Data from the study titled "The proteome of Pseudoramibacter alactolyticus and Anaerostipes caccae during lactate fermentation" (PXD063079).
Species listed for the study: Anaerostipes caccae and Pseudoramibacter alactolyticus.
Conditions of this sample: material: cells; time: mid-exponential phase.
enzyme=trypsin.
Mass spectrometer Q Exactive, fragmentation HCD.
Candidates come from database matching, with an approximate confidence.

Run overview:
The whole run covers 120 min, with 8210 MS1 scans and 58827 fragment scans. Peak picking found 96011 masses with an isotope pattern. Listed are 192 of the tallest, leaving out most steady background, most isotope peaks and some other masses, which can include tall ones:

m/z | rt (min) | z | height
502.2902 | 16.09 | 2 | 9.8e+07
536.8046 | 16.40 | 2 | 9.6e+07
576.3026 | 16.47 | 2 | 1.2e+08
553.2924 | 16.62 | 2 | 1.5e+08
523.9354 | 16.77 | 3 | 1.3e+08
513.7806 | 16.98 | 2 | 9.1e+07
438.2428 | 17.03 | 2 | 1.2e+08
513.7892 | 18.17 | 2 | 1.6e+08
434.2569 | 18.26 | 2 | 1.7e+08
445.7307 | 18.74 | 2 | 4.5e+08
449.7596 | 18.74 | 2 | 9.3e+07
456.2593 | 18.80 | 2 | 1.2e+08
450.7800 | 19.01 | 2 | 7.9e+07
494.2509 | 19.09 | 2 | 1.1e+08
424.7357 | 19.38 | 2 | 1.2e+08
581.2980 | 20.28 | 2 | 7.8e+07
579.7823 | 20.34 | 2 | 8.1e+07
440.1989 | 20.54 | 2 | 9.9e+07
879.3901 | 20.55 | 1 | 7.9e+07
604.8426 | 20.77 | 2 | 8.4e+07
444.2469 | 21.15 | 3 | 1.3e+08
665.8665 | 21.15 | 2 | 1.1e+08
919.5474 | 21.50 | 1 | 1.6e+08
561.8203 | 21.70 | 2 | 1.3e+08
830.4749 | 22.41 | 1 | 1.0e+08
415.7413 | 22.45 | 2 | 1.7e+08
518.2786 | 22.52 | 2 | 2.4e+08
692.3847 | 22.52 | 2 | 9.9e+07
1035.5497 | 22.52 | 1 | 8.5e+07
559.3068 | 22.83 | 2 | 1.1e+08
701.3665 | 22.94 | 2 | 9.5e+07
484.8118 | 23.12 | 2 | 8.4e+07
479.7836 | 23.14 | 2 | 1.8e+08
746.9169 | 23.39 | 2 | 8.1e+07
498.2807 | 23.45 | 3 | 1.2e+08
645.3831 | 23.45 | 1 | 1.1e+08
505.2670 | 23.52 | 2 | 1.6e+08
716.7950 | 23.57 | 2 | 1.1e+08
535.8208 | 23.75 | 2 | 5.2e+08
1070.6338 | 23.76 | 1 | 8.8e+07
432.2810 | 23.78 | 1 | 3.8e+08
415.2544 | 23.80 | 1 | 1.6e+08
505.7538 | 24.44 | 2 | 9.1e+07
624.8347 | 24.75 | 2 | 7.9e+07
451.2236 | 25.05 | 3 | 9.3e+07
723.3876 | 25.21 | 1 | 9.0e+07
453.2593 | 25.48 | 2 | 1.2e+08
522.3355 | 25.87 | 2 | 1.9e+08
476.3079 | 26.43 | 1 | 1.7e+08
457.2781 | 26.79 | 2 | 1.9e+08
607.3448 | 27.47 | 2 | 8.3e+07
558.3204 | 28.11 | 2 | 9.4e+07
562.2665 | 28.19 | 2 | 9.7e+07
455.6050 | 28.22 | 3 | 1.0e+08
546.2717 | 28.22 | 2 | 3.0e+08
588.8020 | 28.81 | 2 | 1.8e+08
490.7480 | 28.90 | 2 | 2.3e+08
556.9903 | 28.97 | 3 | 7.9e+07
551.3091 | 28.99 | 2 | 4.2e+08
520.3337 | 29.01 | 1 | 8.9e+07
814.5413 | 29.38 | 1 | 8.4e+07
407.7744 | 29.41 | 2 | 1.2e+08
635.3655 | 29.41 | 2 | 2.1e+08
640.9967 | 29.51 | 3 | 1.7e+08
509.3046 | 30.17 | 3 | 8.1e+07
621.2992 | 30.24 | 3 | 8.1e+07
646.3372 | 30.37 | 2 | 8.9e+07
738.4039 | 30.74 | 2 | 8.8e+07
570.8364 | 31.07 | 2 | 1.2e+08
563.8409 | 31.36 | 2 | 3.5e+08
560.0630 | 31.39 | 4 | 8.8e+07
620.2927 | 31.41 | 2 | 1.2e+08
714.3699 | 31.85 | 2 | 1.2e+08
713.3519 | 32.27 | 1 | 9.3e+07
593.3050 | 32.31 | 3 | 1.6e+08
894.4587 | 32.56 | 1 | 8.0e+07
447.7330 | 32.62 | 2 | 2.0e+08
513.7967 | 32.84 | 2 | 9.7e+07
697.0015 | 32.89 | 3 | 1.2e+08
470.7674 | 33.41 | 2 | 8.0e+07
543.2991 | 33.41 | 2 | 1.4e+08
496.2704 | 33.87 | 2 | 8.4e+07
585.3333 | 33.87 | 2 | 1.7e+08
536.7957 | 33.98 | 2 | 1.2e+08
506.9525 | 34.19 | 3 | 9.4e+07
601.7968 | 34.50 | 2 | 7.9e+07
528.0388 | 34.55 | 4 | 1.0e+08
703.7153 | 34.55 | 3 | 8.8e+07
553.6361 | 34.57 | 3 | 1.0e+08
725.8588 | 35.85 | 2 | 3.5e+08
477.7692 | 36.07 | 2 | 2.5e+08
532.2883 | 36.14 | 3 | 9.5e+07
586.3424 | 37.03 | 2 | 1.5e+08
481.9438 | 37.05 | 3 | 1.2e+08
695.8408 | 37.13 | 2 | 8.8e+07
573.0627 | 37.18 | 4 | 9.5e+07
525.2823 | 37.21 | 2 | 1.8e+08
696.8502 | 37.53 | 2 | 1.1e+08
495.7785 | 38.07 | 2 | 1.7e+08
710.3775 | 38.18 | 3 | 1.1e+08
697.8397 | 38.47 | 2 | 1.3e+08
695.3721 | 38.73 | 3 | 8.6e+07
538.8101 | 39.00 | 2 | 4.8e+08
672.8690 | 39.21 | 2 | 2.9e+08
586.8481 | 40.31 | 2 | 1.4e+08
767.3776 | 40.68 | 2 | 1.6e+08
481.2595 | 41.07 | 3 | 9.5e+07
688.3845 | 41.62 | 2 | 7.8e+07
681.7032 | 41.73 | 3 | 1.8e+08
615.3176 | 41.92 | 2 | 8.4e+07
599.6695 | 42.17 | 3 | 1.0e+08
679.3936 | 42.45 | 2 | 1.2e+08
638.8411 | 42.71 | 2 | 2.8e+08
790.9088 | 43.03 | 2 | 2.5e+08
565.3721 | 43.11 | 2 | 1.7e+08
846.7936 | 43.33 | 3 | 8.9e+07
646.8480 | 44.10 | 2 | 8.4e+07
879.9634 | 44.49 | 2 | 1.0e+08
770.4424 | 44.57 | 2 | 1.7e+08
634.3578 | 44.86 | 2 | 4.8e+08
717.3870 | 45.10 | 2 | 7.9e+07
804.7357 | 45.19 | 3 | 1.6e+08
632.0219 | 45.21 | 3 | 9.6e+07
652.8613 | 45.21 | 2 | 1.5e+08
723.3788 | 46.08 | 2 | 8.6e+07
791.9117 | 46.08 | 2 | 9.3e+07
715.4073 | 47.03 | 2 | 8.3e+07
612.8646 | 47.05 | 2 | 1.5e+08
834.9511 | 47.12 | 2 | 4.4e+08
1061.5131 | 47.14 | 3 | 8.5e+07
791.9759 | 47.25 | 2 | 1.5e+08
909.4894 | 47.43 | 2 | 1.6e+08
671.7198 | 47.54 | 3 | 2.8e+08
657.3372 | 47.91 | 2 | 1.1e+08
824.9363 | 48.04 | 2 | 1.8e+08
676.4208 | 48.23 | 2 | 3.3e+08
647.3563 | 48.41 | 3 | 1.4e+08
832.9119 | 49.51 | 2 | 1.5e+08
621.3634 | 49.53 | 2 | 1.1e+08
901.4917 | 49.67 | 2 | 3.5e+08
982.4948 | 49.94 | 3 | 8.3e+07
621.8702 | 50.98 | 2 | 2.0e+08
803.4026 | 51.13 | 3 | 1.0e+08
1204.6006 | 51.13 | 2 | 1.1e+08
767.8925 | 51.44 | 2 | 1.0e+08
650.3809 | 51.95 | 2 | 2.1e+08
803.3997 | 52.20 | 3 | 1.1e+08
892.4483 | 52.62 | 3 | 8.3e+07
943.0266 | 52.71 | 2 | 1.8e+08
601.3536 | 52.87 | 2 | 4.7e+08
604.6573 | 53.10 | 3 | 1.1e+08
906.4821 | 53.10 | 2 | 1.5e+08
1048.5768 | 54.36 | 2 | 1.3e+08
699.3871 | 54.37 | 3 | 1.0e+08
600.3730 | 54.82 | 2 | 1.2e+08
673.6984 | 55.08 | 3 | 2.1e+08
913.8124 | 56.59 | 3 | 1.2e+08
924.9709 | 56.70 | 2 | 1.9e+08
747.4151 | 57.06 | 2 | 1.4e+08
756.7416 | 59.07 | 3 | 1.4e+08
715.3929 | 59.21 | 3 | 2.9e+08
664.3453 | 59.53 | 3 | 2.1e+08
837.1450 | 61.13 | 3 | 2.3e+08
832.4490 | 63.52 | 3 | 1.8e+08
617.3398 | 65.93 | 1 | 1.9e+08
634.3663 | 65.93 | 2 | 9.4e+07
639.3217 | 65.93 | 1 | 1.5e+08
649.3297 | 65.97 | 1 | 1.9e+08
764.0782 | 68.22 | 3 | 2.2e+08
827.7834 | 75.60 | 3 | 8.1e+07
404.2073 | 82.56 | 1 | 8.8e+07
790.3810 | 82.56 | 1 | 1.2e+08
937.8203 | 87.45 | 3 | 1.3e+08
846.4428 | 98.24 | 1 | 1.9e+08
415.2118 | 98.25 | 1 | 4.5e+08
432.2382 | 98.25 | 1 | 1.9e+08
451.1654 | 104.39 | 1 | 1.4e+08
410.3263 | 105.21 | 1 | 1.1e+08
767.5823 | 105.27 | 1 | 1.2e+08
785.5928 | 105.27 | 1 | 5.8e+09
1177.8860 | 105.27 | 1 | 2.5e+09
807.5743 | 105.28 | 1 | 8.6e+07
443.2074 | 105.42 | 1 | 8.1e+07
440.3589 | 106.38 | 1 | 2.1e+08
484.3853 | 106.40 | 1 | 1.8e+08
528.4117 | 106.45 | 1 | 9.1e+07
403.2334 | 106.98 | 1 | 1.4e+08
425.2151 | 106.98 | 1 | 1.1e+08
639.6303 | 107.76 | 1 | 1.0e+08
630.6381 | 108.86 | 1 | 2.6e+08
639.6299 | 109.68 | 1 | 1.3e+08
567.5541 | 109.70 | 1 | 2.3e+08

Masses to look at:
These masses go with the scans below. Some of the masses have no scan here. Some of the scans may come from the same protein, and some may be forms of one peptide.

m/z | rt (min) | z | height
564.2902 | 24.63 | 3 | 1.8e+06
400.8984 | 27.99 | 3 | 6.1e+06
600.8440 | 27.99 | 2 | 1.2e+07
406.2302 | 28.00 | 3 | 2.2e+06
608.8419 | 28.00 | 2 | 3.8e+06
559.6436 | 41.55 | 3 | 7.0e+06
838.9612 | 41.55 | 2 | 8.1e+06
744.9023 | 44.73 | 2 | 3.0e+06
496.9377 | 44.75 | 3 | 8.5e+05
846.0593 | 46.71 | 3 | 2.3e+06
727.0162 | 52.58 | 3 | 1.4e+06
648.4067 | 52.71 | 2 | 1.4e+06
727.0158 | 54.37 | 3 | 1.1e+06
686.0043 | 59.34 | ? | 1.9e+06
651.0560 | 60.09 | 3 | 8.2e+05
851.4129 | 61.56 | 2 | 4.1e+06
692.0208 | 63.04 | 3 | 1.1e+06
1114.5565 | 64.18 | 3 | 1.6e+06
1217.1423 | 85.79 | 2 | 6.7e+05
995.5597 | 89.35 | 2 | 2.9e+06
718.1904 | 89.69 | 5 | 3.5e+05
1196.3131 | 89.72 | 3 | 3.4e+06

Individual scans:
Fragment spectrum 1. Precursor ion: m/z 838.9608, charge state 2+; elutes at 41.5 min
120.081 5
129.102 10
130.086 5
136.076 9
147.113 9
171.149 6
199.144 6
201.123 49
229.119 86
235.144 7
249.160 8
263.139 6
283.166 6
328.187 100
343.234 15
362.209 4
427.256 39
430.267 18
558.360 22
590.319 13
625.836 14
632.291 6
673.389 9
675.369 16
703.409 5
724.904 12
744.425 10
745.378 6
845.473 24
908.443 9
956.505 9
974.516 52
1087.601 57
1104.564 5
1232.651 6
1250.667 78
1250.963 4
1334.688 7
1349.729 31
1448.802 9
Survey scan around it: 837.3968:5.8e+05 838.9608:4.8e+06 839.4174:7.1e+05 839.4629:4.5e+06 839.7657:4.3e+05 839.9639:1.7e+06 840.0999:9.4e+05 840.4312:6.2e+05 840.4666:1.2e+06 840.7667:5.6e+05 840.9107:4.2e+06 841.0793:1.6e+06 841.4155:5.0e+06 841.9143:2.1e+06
Matched peaks:
ion	m/z
y1 +K	147.11
y3 +PV	343.23
y4 +S	430.27
y5 +K	558.36
y6 +D	673.39
y7 +A	744.43
y8 +T	845.47
y9 +E	974.52
y10 +I	1087.60
y11 +Y	1250.67
y11(2+)	625.84
y12 +V	1349.73
y12(2+)	675.37
y13 +V	1448.80
y13(2+)	724.90
b2 +DI	229.12
b3 +V	328.19
b4 +V	427.26
b5 +Y	590.32
b6 +I	703.41
b12	1334.69
y1-18	129.10
y1-17	130.09
y9-18	956.51
y11-18	1232.65
a2	201.12
int VV-28	171.15
int VV	199.14
int VY-28	235.14
int VY	263.14
int VVY	362.21
Imm-Y	136.08
Best candidate: DIVVYIETADKSPVK
Conf.: near certain
Lower-ranked matches: none

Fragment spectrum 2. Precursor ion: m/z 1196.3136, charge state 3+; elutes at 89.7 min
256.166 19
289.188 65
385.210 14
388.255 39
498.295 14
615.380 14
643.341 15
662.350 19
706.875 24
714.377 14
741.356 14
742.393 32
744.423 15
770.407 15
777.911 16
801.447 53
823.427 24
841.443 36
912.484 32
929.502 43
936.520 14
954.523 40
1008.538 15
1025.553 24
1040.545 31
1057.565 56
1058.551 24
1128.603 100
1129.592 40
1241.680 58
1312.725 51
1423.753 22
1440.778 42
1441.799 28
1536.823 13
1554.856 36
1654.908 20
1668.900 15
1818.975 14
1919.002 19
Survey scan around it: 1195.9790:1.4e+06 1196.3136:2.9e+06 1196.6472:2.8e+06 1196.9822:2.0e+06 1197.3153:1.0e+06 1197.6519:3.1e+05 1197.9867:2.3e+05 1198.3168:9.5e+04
Matched peaks:
ion	m/z
y3 +AAK	289.19
y4 +V	388.26
y6 +NI	615.38
y7 +E	744.42
y8 +G	801.45
y9 +Q	929.50
y10 +Q	1057.57
y11 +A	1128.60
y12 +L	1241.68
y13 +A	1312.73
y14 +Q	1440.78
y16 +TL	1654.91
y18 +TY	1919.00
b3 +IAA	256.17
b5 +LE	498.30
b9	770.41
b10 +A	841.44
b11 +I	954.52
b12 +A	1025.55
y9-17	912.48
y10-17	1040.55
y14-17	1423.75
b10-18	823.43
b11-18	936.52
b19-18	1536.82
int AALE	385.21
Best candidate: IAALEGGTGAIATASGAAAITYTLQALAQQGENIVAAK at M+1
Conf.: near certain
Lower-ranked matches: none

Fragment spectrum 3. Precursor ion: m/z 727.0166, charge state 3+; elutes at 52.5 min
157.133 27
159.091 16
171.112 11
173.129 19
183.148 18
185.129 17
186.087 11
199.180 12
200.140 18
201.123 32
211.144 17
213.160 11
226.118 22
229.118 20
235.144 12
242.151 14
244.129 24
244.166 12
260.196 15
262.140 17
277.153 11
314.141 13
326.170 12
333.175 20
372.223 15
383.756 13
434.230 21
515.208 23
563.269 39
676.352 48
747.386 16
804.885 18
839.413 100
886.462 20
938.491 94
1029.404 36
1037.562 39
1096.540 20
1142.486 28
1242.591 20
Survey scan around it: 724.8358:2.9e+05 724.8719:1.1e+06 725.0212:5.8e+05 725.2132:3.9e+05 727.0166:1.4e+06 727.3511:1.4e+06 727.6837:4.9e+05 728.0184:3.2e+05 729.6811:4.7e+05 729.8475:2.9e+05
Matched peaks:
ion	m/z
y2 +DK	262.14
y3 +A	333.18
y4 +T	434.23
y5 +E	563.27
y6 +I	676.35
y7 +Y	839.41
y8 +V	938.49
y9 +V	1037.56
b8	1029.40
b8(2+)	515.21
b9 +I	1142.49
y2-18	244.13
int DI-28	201.12
int IV	213.16
int DI	229.12
int YI	277.15
Best candidate: M(ox)NMTEYKDIVVYIETADK
Conf.: toss-up
Lower-ranked matches: MNM(ox)TEYKDIVVYIETADK (toss-up)
Localization is not certain.

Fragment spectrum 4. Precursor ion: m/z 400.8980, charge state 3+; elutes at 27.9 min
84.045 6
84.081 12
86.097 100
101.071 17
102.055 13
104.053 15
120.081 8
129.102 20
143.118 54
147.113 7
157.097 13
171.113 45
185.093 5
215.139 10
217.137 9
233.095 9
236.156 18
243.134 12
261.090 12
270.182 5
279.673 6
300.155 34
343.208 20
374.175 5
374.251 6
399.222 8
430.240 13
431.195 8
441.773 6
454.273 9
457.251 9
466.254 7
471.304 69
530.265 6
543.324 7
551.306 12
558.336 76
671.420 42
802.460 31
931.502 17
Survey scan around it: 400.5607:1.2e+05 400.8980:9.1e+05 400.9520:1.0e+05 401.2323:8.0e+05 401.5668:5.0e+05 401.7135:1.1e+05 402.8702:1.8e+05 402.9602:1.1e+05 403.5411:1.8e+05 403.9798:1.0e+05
Matched peaks:
ion	m/z
y1 +K	147.11
y3 +AR	374.25
y4 +P	471.30
y4(2+)	236.16
y5 +S	558.34
y5(2+)	279.67
y6 +L	671.42
y7 +M	802.46
y8 +E	931.50
y8(2+)	466.25
y10(2+) +GL	551.31
b2 +VG	157.10
b3 +L	270.18
b4 +E	399.22
b5 +M	530.27
y4-17	454.27
y8-18(2+)	457.25
a2	129.10
int GL-28	143.12
int GL	171.11
int SP	185.09
int LE-28	215.14
int EM-28	233.10
int LE	243.13
int EM	261.09
int GLE	300.16
int LEM	374.18
int GLEM	431.20
Imm-E-18	84.05
Imm-K-17	84.08
Imm-L/I	86.10
Imm-E	102.06
Imm-M	104.05
Best candidate: VGLEMLSPARK
Conf.: near certain
Lower-ranked matches: none

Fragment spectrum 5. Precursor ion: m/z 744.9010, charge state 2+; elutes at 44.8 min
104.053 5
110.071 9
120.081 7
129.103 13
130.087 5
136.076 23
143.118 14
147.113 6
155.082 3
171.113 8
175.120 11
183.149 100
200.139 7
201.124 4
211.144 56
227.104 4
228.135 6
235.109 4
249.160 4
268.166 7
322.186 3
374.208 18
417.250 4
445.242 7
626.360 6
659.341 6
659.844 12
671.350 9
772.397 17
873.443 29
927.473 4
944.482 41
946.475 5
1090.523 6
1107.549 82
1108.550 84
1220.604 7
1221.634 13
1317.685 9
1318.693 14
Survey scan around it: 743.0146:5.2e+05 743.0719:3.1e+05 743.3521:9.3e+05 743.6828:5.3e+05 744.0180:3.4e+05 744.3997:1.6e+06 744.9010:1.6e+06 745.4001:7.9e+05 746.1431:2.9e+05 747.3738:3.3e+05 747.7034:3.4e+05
Matched peaks:
ion	m/z
y1 +R	175.12
y2 +F	322.19
y5 +SYV	671.35
y6 +T	772.40
y7 +T	873.44
y8 +A	944.48
y9 +Y	1107.55
y11 +PI	1317.69
y11(2+)	659.34
b2 +AV	171.11
b3 +P	268.17
y9-17	1090.52
a2	143.12
int PI-28	183.15
int PI	211.14
int YA	235.11
int PIY	374.21
int PIYA	445.24
Imm-F	120.08
Imm-Y	136.08
y11(2+) 13C	659.84
y9 13C	1108.55
y11 13C	1318.69
Best candidate: AVPIYATTSYVFR at M+1
Conf.: near certain
Lower-ranked matches: none

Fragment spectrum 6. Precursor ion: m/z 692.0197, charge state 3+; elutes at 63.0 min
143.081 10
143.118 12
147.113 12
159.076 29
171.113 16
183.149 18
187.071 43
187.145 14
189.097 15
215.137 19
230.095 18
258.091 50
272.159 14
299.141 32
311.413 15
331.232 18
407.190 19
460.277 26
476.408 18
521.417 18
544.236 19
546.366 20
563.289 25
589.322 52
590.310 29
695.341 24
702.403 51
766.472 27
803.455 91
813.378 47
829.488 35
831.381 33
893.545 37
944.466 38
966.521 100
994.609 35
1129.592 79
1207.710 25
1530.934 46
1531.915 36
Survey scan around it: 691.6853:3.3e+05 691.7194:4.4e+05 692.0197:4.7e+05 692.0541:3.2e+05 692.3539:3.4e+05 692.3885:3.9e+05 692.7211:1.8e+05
Matched peaks:
ion	m/z
y1 +K	147.11
y3 +LA	331.23
y4 +E	460.28
y5 +E	589.32
y6 +I	702.40
y7 +T	803.46
y8 +Y	966.52
y9 +Y	1129.59
b5	544.24
b8 +ISS	831.38
b9 +I	944.47
b8-18	813.38
b8-18(2+)	407.19
int EG-28	159.08
int EG	187.07
int TI-28	187.15
int TI	215.14
Best candidate: NKEGDISSIYYTIEELAK at M+1
Conf.: near certain
Lower-ranked matches: none

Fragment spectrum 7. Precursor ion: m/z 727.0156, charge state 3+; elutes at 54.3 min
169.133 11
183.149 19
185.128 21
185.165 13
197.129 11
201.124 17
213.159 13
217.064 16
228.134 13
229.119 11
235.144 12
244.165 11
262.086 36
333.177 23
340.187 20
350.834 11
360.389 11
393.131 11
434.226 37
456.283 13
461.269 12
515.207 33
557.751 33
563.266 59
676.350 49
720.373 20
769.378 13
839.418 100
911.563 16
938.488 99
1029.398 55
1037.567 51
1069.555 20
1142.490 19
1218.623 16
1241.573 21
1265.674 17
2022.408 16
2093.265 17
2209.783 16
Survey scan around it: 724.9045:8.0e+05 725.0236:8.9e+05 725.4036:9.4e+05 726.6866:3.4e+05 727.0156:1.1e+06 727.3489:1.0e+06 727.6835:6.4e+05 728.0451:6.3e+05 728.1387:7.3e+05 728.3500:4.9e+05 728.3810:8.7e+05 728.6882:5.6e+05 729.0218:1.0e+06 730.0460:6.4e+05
Matched peaks:
ion	m/z
y3 +ADK	333.18
y4 +T	434.23
y5 +E	563.27
y6 +I	676.35
y7 +Y	839.42
y8 +V	938.49
y9 +V	1037.57
y11 +DI	1265.67
b2 +M(ox)N	262.09
b3 +M	393.13
b8	1029.40
b8(2+)	515.21
b9 +I	1142.49
b10 +V	1241.57
int IV-28	185.17
int DI-28	201.12
int IV	213.16
int DI	229.12
int KDIV	456.28
Best candidate: M(ox)NMTEYKDIVVYIETADK
Conf.: near certain
Lower-ranked matches: none

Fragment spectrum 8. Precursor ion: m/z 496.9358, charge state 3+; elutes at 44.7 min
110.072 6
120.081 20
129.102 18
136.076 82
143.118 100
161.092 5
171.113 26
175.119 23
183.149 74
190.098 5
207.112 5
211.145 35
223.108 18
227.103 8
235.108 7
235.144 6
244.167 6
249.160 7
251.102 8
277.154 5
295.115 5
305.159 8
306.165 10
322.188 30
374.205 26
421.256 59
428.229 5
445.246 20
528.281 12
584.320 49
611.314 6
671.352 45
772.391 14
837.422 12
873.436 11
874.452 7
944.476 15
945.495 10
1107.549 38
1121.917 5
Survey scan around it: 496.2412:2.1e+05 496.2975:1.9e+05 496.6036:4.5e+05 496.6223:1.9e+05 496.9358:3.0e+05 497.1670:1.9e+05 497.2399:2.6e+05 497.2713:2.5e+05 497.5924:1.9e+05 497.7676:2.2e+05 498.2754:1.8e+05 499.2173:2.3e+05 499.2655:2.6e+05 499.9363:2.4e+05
Matched peaks:
ion	m/z
y1 +R	175.12
y2 +F	322.19
y3 +V	421.26
y4 +Y	584.32
y5 +S	671.35
y8 +ATT	944.48
y9 +Y	1107.55
b2 +AV	171.11
y2-17	305.16
a2	143.12
int PI-28	183.15
int YA-28	207.11
int PI	211.15
int SY-28	223.11
int YA	235.11
int IY-28	249.16
int SY	251.10
int IY	277.15
int PIY	374.21
int PIYA	445.25
Imm-F	120.08
Imm-Y	136.08
Best candidate: AVPIYATTSYVFR at M+1
Conf.: near certain
Lower-ranked matches: none

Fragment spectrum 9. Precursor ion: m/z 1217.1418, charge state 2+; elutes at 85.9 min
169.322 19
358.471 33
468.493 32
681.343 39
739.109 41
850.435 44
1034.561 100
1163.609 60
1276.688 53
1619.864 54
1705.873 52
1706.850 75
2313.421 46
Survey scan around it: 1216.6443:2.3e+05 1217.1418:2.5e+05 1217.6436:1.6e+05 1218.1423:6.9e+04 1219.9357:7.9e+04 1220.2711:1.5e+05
Matched peaks:
ion	m/z
y8	850.44
y10 +AL	1034.56
y11 +E	1163.61
y12 +L	1276.69
y16	1705.87
Best candidate: LSIGIENSNDLLEALDTAFAAVR at M+1
Conf.: toss-up
Lower-ranked matches: none

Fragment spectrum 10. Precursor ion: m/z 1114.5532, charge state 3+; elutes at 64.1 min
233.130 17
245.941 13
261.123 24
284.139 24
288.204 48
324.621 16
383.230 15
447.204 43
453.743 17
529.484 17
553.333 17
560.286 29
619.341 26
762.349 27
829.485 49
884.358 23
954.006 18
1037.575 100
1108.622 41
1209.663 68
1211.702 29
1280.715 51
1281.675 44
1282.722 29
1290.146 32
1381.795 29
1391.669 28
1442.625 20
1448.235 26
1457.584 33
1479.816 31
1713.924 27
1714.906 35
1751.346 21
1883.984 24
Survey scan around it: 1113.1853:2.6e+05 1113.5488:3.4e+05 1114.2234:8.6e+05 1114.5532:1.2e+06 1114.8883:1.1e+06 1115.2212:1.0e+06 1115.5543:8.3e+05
Matched peaks:
ion	m/z
y2 +IR	288.20
y9	1037.58
y10 +A	1108.62
y11 +T	1209.66
y12 +A	1280.72
y14 +AQ	1479.82
y16 +SF	1713.92
y18 +GI	1883.98
y24(2+)	1290.15
b2 +YP	261.12
b3 +W	447.20
b4 +I	560.29
b6 +SD	762.35
a2	233.13
int PW	284.14
Best candidate: YPWISDPNPSYHGISFAQATAPAAFVTYIR at M+1
Conf.: toss-up
Lower-ranked matches: YPWISDPN(deam)PSYHGISFAQATAPAAFVTYIR (long shot)
The extra dalton could be deamidation or an isotope peak.

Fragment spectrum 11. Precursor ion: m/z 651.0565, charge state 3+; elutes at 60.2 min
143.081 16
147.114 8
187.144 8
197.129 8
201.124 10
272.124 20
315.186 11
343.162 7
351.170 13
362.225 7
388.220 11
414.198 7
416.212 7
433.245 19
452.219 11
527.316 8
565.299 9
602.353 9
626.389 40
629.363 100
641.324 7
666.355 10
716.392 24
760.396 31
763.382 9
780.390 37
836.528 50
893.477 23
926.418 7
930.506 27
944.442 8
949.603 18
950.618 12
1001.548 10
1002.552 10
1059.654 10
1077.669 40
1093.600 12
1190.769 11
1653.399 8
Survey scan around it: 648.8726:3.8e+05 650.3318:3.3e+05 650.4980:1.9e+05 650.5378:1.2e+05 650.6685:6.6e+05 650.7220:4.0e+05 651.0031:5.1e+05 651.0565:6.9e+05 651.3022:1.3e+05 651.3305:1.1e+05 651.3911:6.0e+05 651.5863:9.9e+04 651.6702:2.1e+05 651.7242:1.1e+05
Matched peaks:
ion	m/z
y1 +K	147.11
y4 +TNA	433.25
y6 +PV	629.36
y6(2+)	315.19
y7 +M	760.40
y9 +GI	930.51
y10 +A	1001.55
b5	527.32
b6 +V	626.39
b7(2+) +P	362.23
b8 +I	836.53
b9 +L	949.60
b11 +AG	1077.67
b12 +I	1190.77
y2-17	201.12
y4-17	416.21
b11-18	1059.65
int VP	197.13
y10 13C	1002.55
Best candidate: KIGIDVPILAGIMPVTNAK at M+1
Conf.: near certain
Lower-ranked matches: none

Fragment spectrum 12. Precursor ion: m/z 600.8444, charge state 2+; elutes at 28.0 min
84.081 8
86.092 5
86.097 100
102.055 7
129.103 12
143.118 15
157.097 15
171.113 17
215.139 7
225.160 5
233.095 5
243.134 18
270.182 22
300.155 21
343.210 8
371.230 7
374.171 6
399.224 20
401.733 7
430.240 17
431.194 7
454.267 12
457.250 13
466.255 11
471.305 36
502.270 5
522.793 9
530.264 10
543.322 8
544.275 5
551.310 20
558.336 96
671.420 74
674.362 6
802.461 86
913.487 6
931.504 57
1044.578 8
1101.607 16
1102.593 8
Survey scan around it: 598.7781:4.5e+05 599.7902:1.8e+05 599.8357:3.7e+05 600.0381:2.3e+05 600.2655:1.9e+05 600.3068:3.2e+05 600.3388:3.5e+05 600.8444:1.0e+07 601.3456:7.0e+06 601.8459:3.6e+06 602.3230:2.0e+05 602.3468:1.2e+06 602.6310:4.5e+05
The same neutral mass as scan 4, in a different charge state and at about the same time. Shared peaks include scan 4's b5, y4, y5, y6, y7, y8, y8(2+) and y10(2+).
Matched peaks:
ion	m/z
y4	471.31
y5 +S	558.34
y6 +L	671.42
y7 +M	802.46
y7(2+)	401.73
y8 +E	931.50
y8(2+)	466.26
y9 +L	1044.58
y9(2+)	522.79
y10 +G	1101.61
y10(2+)	551.31
b2 +VG	157.10
b3 +L	270.18
b4 +E	399.22
b5 +M	530.26
y8-18	913.49
y8-18(2+)	457.25
a2	129.10
a4	371.23
a5	502.27
int GL-28	143.12
int GL	171.11
int LE-28	215.14
int LE	243.13
int GLE	300.16
int LEM	374.17
int GLEM	431.19
Imm-K-17	84.08
Imm-L/I	86.10
Imm-E	102.06
Best candidate: VGLEMLSPARK
Conf.: near certain
Lower-ranked matches: none

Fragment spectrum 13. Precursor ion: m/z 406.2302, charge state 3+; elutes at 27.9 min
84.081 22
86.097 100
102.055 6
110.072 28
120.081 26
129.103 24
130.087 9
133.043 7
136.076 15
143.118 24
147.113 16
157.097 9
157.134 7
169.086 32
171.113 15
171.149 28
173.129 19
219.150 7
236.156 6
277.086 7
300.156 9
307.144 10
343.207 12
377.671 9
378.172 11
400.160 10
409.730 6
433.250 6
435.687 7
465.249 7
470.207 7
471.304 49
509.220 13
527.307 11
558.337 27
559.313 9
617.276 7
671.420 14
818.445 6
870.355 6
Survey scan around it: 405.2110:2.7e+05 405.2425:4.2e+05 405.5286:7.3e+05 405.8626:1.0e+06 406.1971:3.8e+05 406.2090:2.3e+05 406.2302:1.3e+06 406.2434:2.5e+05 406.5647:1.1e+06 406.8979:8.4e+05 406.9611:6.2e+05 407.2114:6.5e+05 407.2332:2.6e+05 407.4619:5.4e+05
Relative to scan 12, this peptide measures about 15.99 Da heavier. Shared peaks include that scan's b2, y4, y5 and y6. Shifted by that mass, divided by the ion's charge: that scan's y7 to 818.45, y7(2+) to 409.73, y10(2+) to 559.31.
Matched peaks:
ion	m/z
y1 +K	147.11
y4 +PAR	471.30
y4(2+)	236.16
y5 +S	558.34
y6 +L	671.42
y7 +M(ox)	818.45
y7(2+)	409.73
y10(2+) +GLE	559.31
b2 +VG	157.10
y1-17	130.09
y8-18(2+)	465.25
y10-64(2+)	527.31
a2	129.10
int GL-28	143.12
int GL	171.11
int EM(ox)	277.09
int GLE	300.16
Imm-K-17	84.08
Imm-L/I	86.10
Imm-E	102.06
Best candidate: VGLEM(ox)LSPARK
Conf.: near certain
Lower-ranked matches: none

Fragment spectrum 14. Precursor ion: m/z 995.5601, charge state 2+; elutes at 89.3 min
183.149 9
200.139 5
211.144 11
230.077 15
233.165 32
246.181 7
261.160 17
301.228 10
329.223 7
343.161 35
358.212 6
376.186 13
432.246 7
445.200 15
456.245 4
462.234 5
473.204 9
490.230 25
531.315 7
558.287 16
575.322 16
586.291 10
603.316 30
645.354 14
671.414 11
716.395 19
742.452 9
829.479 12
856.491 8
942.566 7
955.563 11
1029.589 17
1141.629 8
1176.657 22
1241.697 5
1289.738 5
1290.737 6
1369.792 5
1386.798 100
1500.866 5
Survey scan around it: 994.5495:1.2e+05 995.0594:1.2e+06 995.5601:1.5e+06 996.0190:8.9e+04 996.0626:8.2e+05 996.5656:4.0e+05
Matched peaks:
ion	m/z
y2 +VK	246.18
y4 +AD	432.25
y5 +V	531.32
y6 +N	645.35
y7 +A	716.40
y8 +L	829.48
y9 +L	942.57
y10 +S	1029.59
y11 +F	1176.66
y12 +I	1289.74
y13 +P	1386.80
b2 +FI	261.16
b3 +D	376.19
b4 +N	490.23
b5 +L	603.32
y13-17	1369.79
b4-17	473.20
b5-17	586.29
a2	233.17
a4	462.23
a5	575.32
int LP-28	183.15
int LP	211.14
int DN	230.08
int IDN	343.16
int PIF	358.21
int IDNL	456.25
int PIFSLL	671.41
y12 13C	1290.74
Best candidate: FIDNLPIFSLLANVADVK at M+1
Conf.: near certain
Lower-ranked matches: none

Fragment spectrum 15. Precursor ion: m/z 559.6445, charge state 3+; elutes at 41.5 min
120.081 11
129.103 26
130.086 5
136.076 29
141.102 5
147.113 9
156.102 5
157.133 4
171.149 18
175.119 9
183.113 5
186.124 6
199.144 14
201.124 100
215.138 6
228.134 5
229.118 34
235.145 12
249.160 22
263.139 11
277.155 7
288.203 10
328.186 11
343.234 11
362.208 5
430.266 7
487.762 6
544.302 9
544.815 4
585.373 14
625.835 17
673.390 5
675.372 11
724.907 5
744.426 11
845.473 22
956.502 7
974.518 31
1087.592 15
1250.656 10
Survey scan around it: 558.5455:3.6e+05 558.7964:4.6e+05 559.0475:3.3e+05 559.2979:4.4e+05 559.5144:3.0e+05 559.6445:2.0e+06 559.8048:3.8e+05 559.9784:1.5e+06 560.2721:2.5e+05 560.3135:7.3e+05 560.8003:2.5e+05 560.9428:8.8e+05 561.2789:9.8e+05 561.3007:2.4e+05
The same neutral mass as scan 1, in a different charge state and at about the same time. Shared peaks include that scan's y7, y8, y9, y10, y11, y11(2+), y12(2+) and y13(2+).
Matched peaks:
ion	m/z
y1 +K	147.11
y3 +PV	343.23
y4 +S	430.27
y6 +DK	673.39
y7 +A	744.43
y8 +T	845.47
y9 +E	974.52
y9(2+)	487.76
y10 +I	1087.59
y10(2+)	544.30
y11 +Y	1250.66
y11(2+)	625.84
y12(2+) +V	675.37
y13(2+) +V	724.91
b2 +DI	229.12
b3 +V	328.19
y1-18	129.10
y1-17	130.09
y9-18	956.50
a2	201.12
int VV-28	171.15
int VV	199.14
int VY-28	235.15
int YI-28	249.16
int VY	263.14
int YI	277.16
int VVY	362.21
Imm-Y	136.08
Best candidate: DIVVYIETADKSPVK
Conf.: near certain
Lower-ranked matches: none

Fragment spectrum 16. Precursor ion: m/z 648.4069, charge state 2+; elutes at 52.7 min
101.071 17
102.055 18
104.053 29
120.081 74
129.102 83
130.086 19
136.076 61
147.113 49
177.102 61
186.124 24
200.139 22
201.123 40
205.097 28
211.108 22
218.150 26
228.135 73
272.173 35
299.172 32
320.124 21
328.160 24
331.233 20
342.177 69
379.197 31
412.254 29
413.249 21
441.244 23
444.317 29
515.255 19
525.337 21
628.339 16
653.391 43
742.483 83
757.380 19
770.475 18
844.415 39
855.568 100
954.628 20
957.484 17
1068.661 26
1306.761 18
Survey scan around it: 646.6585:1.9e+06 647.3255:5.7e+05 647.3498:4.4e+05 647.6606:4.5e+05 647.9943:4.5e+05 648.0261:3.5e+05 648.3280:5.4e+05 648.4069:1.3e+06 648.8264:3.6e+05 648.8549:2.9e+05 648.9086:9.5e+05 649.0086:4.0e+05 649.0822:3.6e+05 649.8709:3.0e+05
Matched peaks:
ion	m/z
y1 +K	147.11
y2 +A	218.15
y3 +L	331.23
y4 +L	444.32
y7 +GQI	742.48
y8 +L	855.57
y9 +V	954.63
b2 +IN	228.14
b3 +N	342.18
b4 +V	441.24
y1-18	129.10
y1-17	130.09
y2-17	201.12
b2-17	211.11
a2	200.14
a4	413.25
int LGQ	299.17
int NNV	328.16
int LGQI	412.25
Imm-Q	101.07
Best candidate: INNVLGQILLAK
Conf.: near certain
Lower-ranked matches: none

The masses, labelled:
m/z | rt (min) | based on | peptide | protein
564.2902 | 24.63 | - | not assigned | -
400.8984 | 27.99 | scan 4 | VGLEMLSPARK | etfA
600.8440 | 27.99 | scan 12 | VGLEMLSPARK | etfA
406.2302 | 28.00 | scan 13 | VGLEM(ox)LSPARK | etfA
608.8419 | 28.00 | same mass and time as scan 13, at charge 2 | VGLEM(ox)LSPARK | etfA
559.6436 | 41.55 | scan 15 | DIVVYIETADKSPVK | etfA
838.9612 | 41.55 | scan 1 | DIVVYIETADKSPVK | etfA
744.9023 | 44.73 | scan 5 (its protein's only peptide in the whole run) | AVPIYATTSYVFR at M+1 | O-acetylhomoserine aminocarboxypropyltransferase/cysteine synthase (E6MGQ3) (rests on one peptide)
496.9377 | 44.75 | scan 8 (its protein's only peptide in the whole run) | AVPIYATTSYVFR at M+1 | O-acetylhomoserine aminocarboxypropyltransferase/cysteine synthase (E6MGQ3) (rests on one peptide)
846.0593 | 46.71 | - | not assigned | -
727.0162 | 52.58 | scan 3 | M(ox)NMTEYKDIVVYIETADK (site uncertain) | etfA
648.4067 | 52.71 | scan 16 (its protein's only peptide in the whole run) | INNVLGQILLAK | trpB (rests on one peptide)
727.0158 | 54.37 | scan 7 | M(ox)NMTEYKDIVVYIETADK | etfA
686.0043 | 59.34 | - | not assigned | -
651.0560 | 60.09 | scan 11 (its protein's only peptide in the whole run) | KIGIDVPILAGIMPVTNAK at M+1 | metF (rests on one peptide)
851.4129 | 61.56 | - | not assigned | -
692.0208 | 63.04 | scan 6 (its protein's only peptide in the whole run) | NKEGDISSIYYTIEELAK at M+1 | metF (rests on one peptide)
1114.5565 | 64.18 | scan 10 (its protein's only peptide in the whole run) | YPWISDPNPSYHGISFAQATAPAAFVTYIR at M+1 (uncertain) | O-acetylhomoserine aminocarboxypropyltransferase/cysteine synthase (E6MGQ3) (rests on one peptide)
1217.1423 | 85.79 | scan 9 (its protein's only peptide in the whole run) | LSIGIENSNDLLEALDTAFAAVR at M+1 (uncertain) | O-acetylhomoserine aminocarboxypropyltransferase/cysteine synthase (E6MGQ3), if the peptide is right (rests on one peptide)
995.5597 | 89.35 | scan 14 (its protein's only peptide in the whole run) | FIDNLPIFSLLANVADVK at M+1 | O-acetylhomoserine aminocarboxypropyltransferase/cysteine synthase (E6MGQ3) (rests on one peptide)
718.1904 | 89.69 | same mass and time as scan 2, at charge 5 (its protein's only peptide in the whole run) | IAALEGGTGAIATASGAAAITYTLQALAQQGENIVAAK at M+1 | O-acetylhomoserine aminocarboxypropyltransferase/cysteine synthase (E6MGQ3) (rests on one peptide)
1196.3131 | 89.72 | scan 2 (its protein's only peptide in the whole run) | IAALEGGTGAIATASGAAAITYTLQALAQQGENIVAAK at M+1 | O-acetylhomoserine aminocarboxypropyltransferase/cysteine synthase (E6MGQ3) (rests on one peptide)

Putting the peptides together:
- Scans 1, 3, 4, 7, 12, 13 and 15: 3 peptides of Electron transfer flavoprotein FAD-binding domain protein (etfA, B0MCQ6, Anaerostipes caccae). These scans cover residues 11-43 of its 342 residues.
- Scans 2, 5, 8, 10 and 14: 4 peptides of O-acetylhomoserine aminocarboxypropyltransferase/cysteine synthase (HMP0721_1186, E6MGQ3, Pseudoramibacter alactolyticus). These scans cover residues 25-37, 70-107, 234-263 and 356-373 of its 426 residues. Scan 9 may belong here too.
- Scans 6 and 11: 2 peptides of Methylenetetrahydrofolate reductase (metF, B0MEJ6, Anaerostipes caccae). These scans cover residues 22-39 and 198-216 of its 298 residues.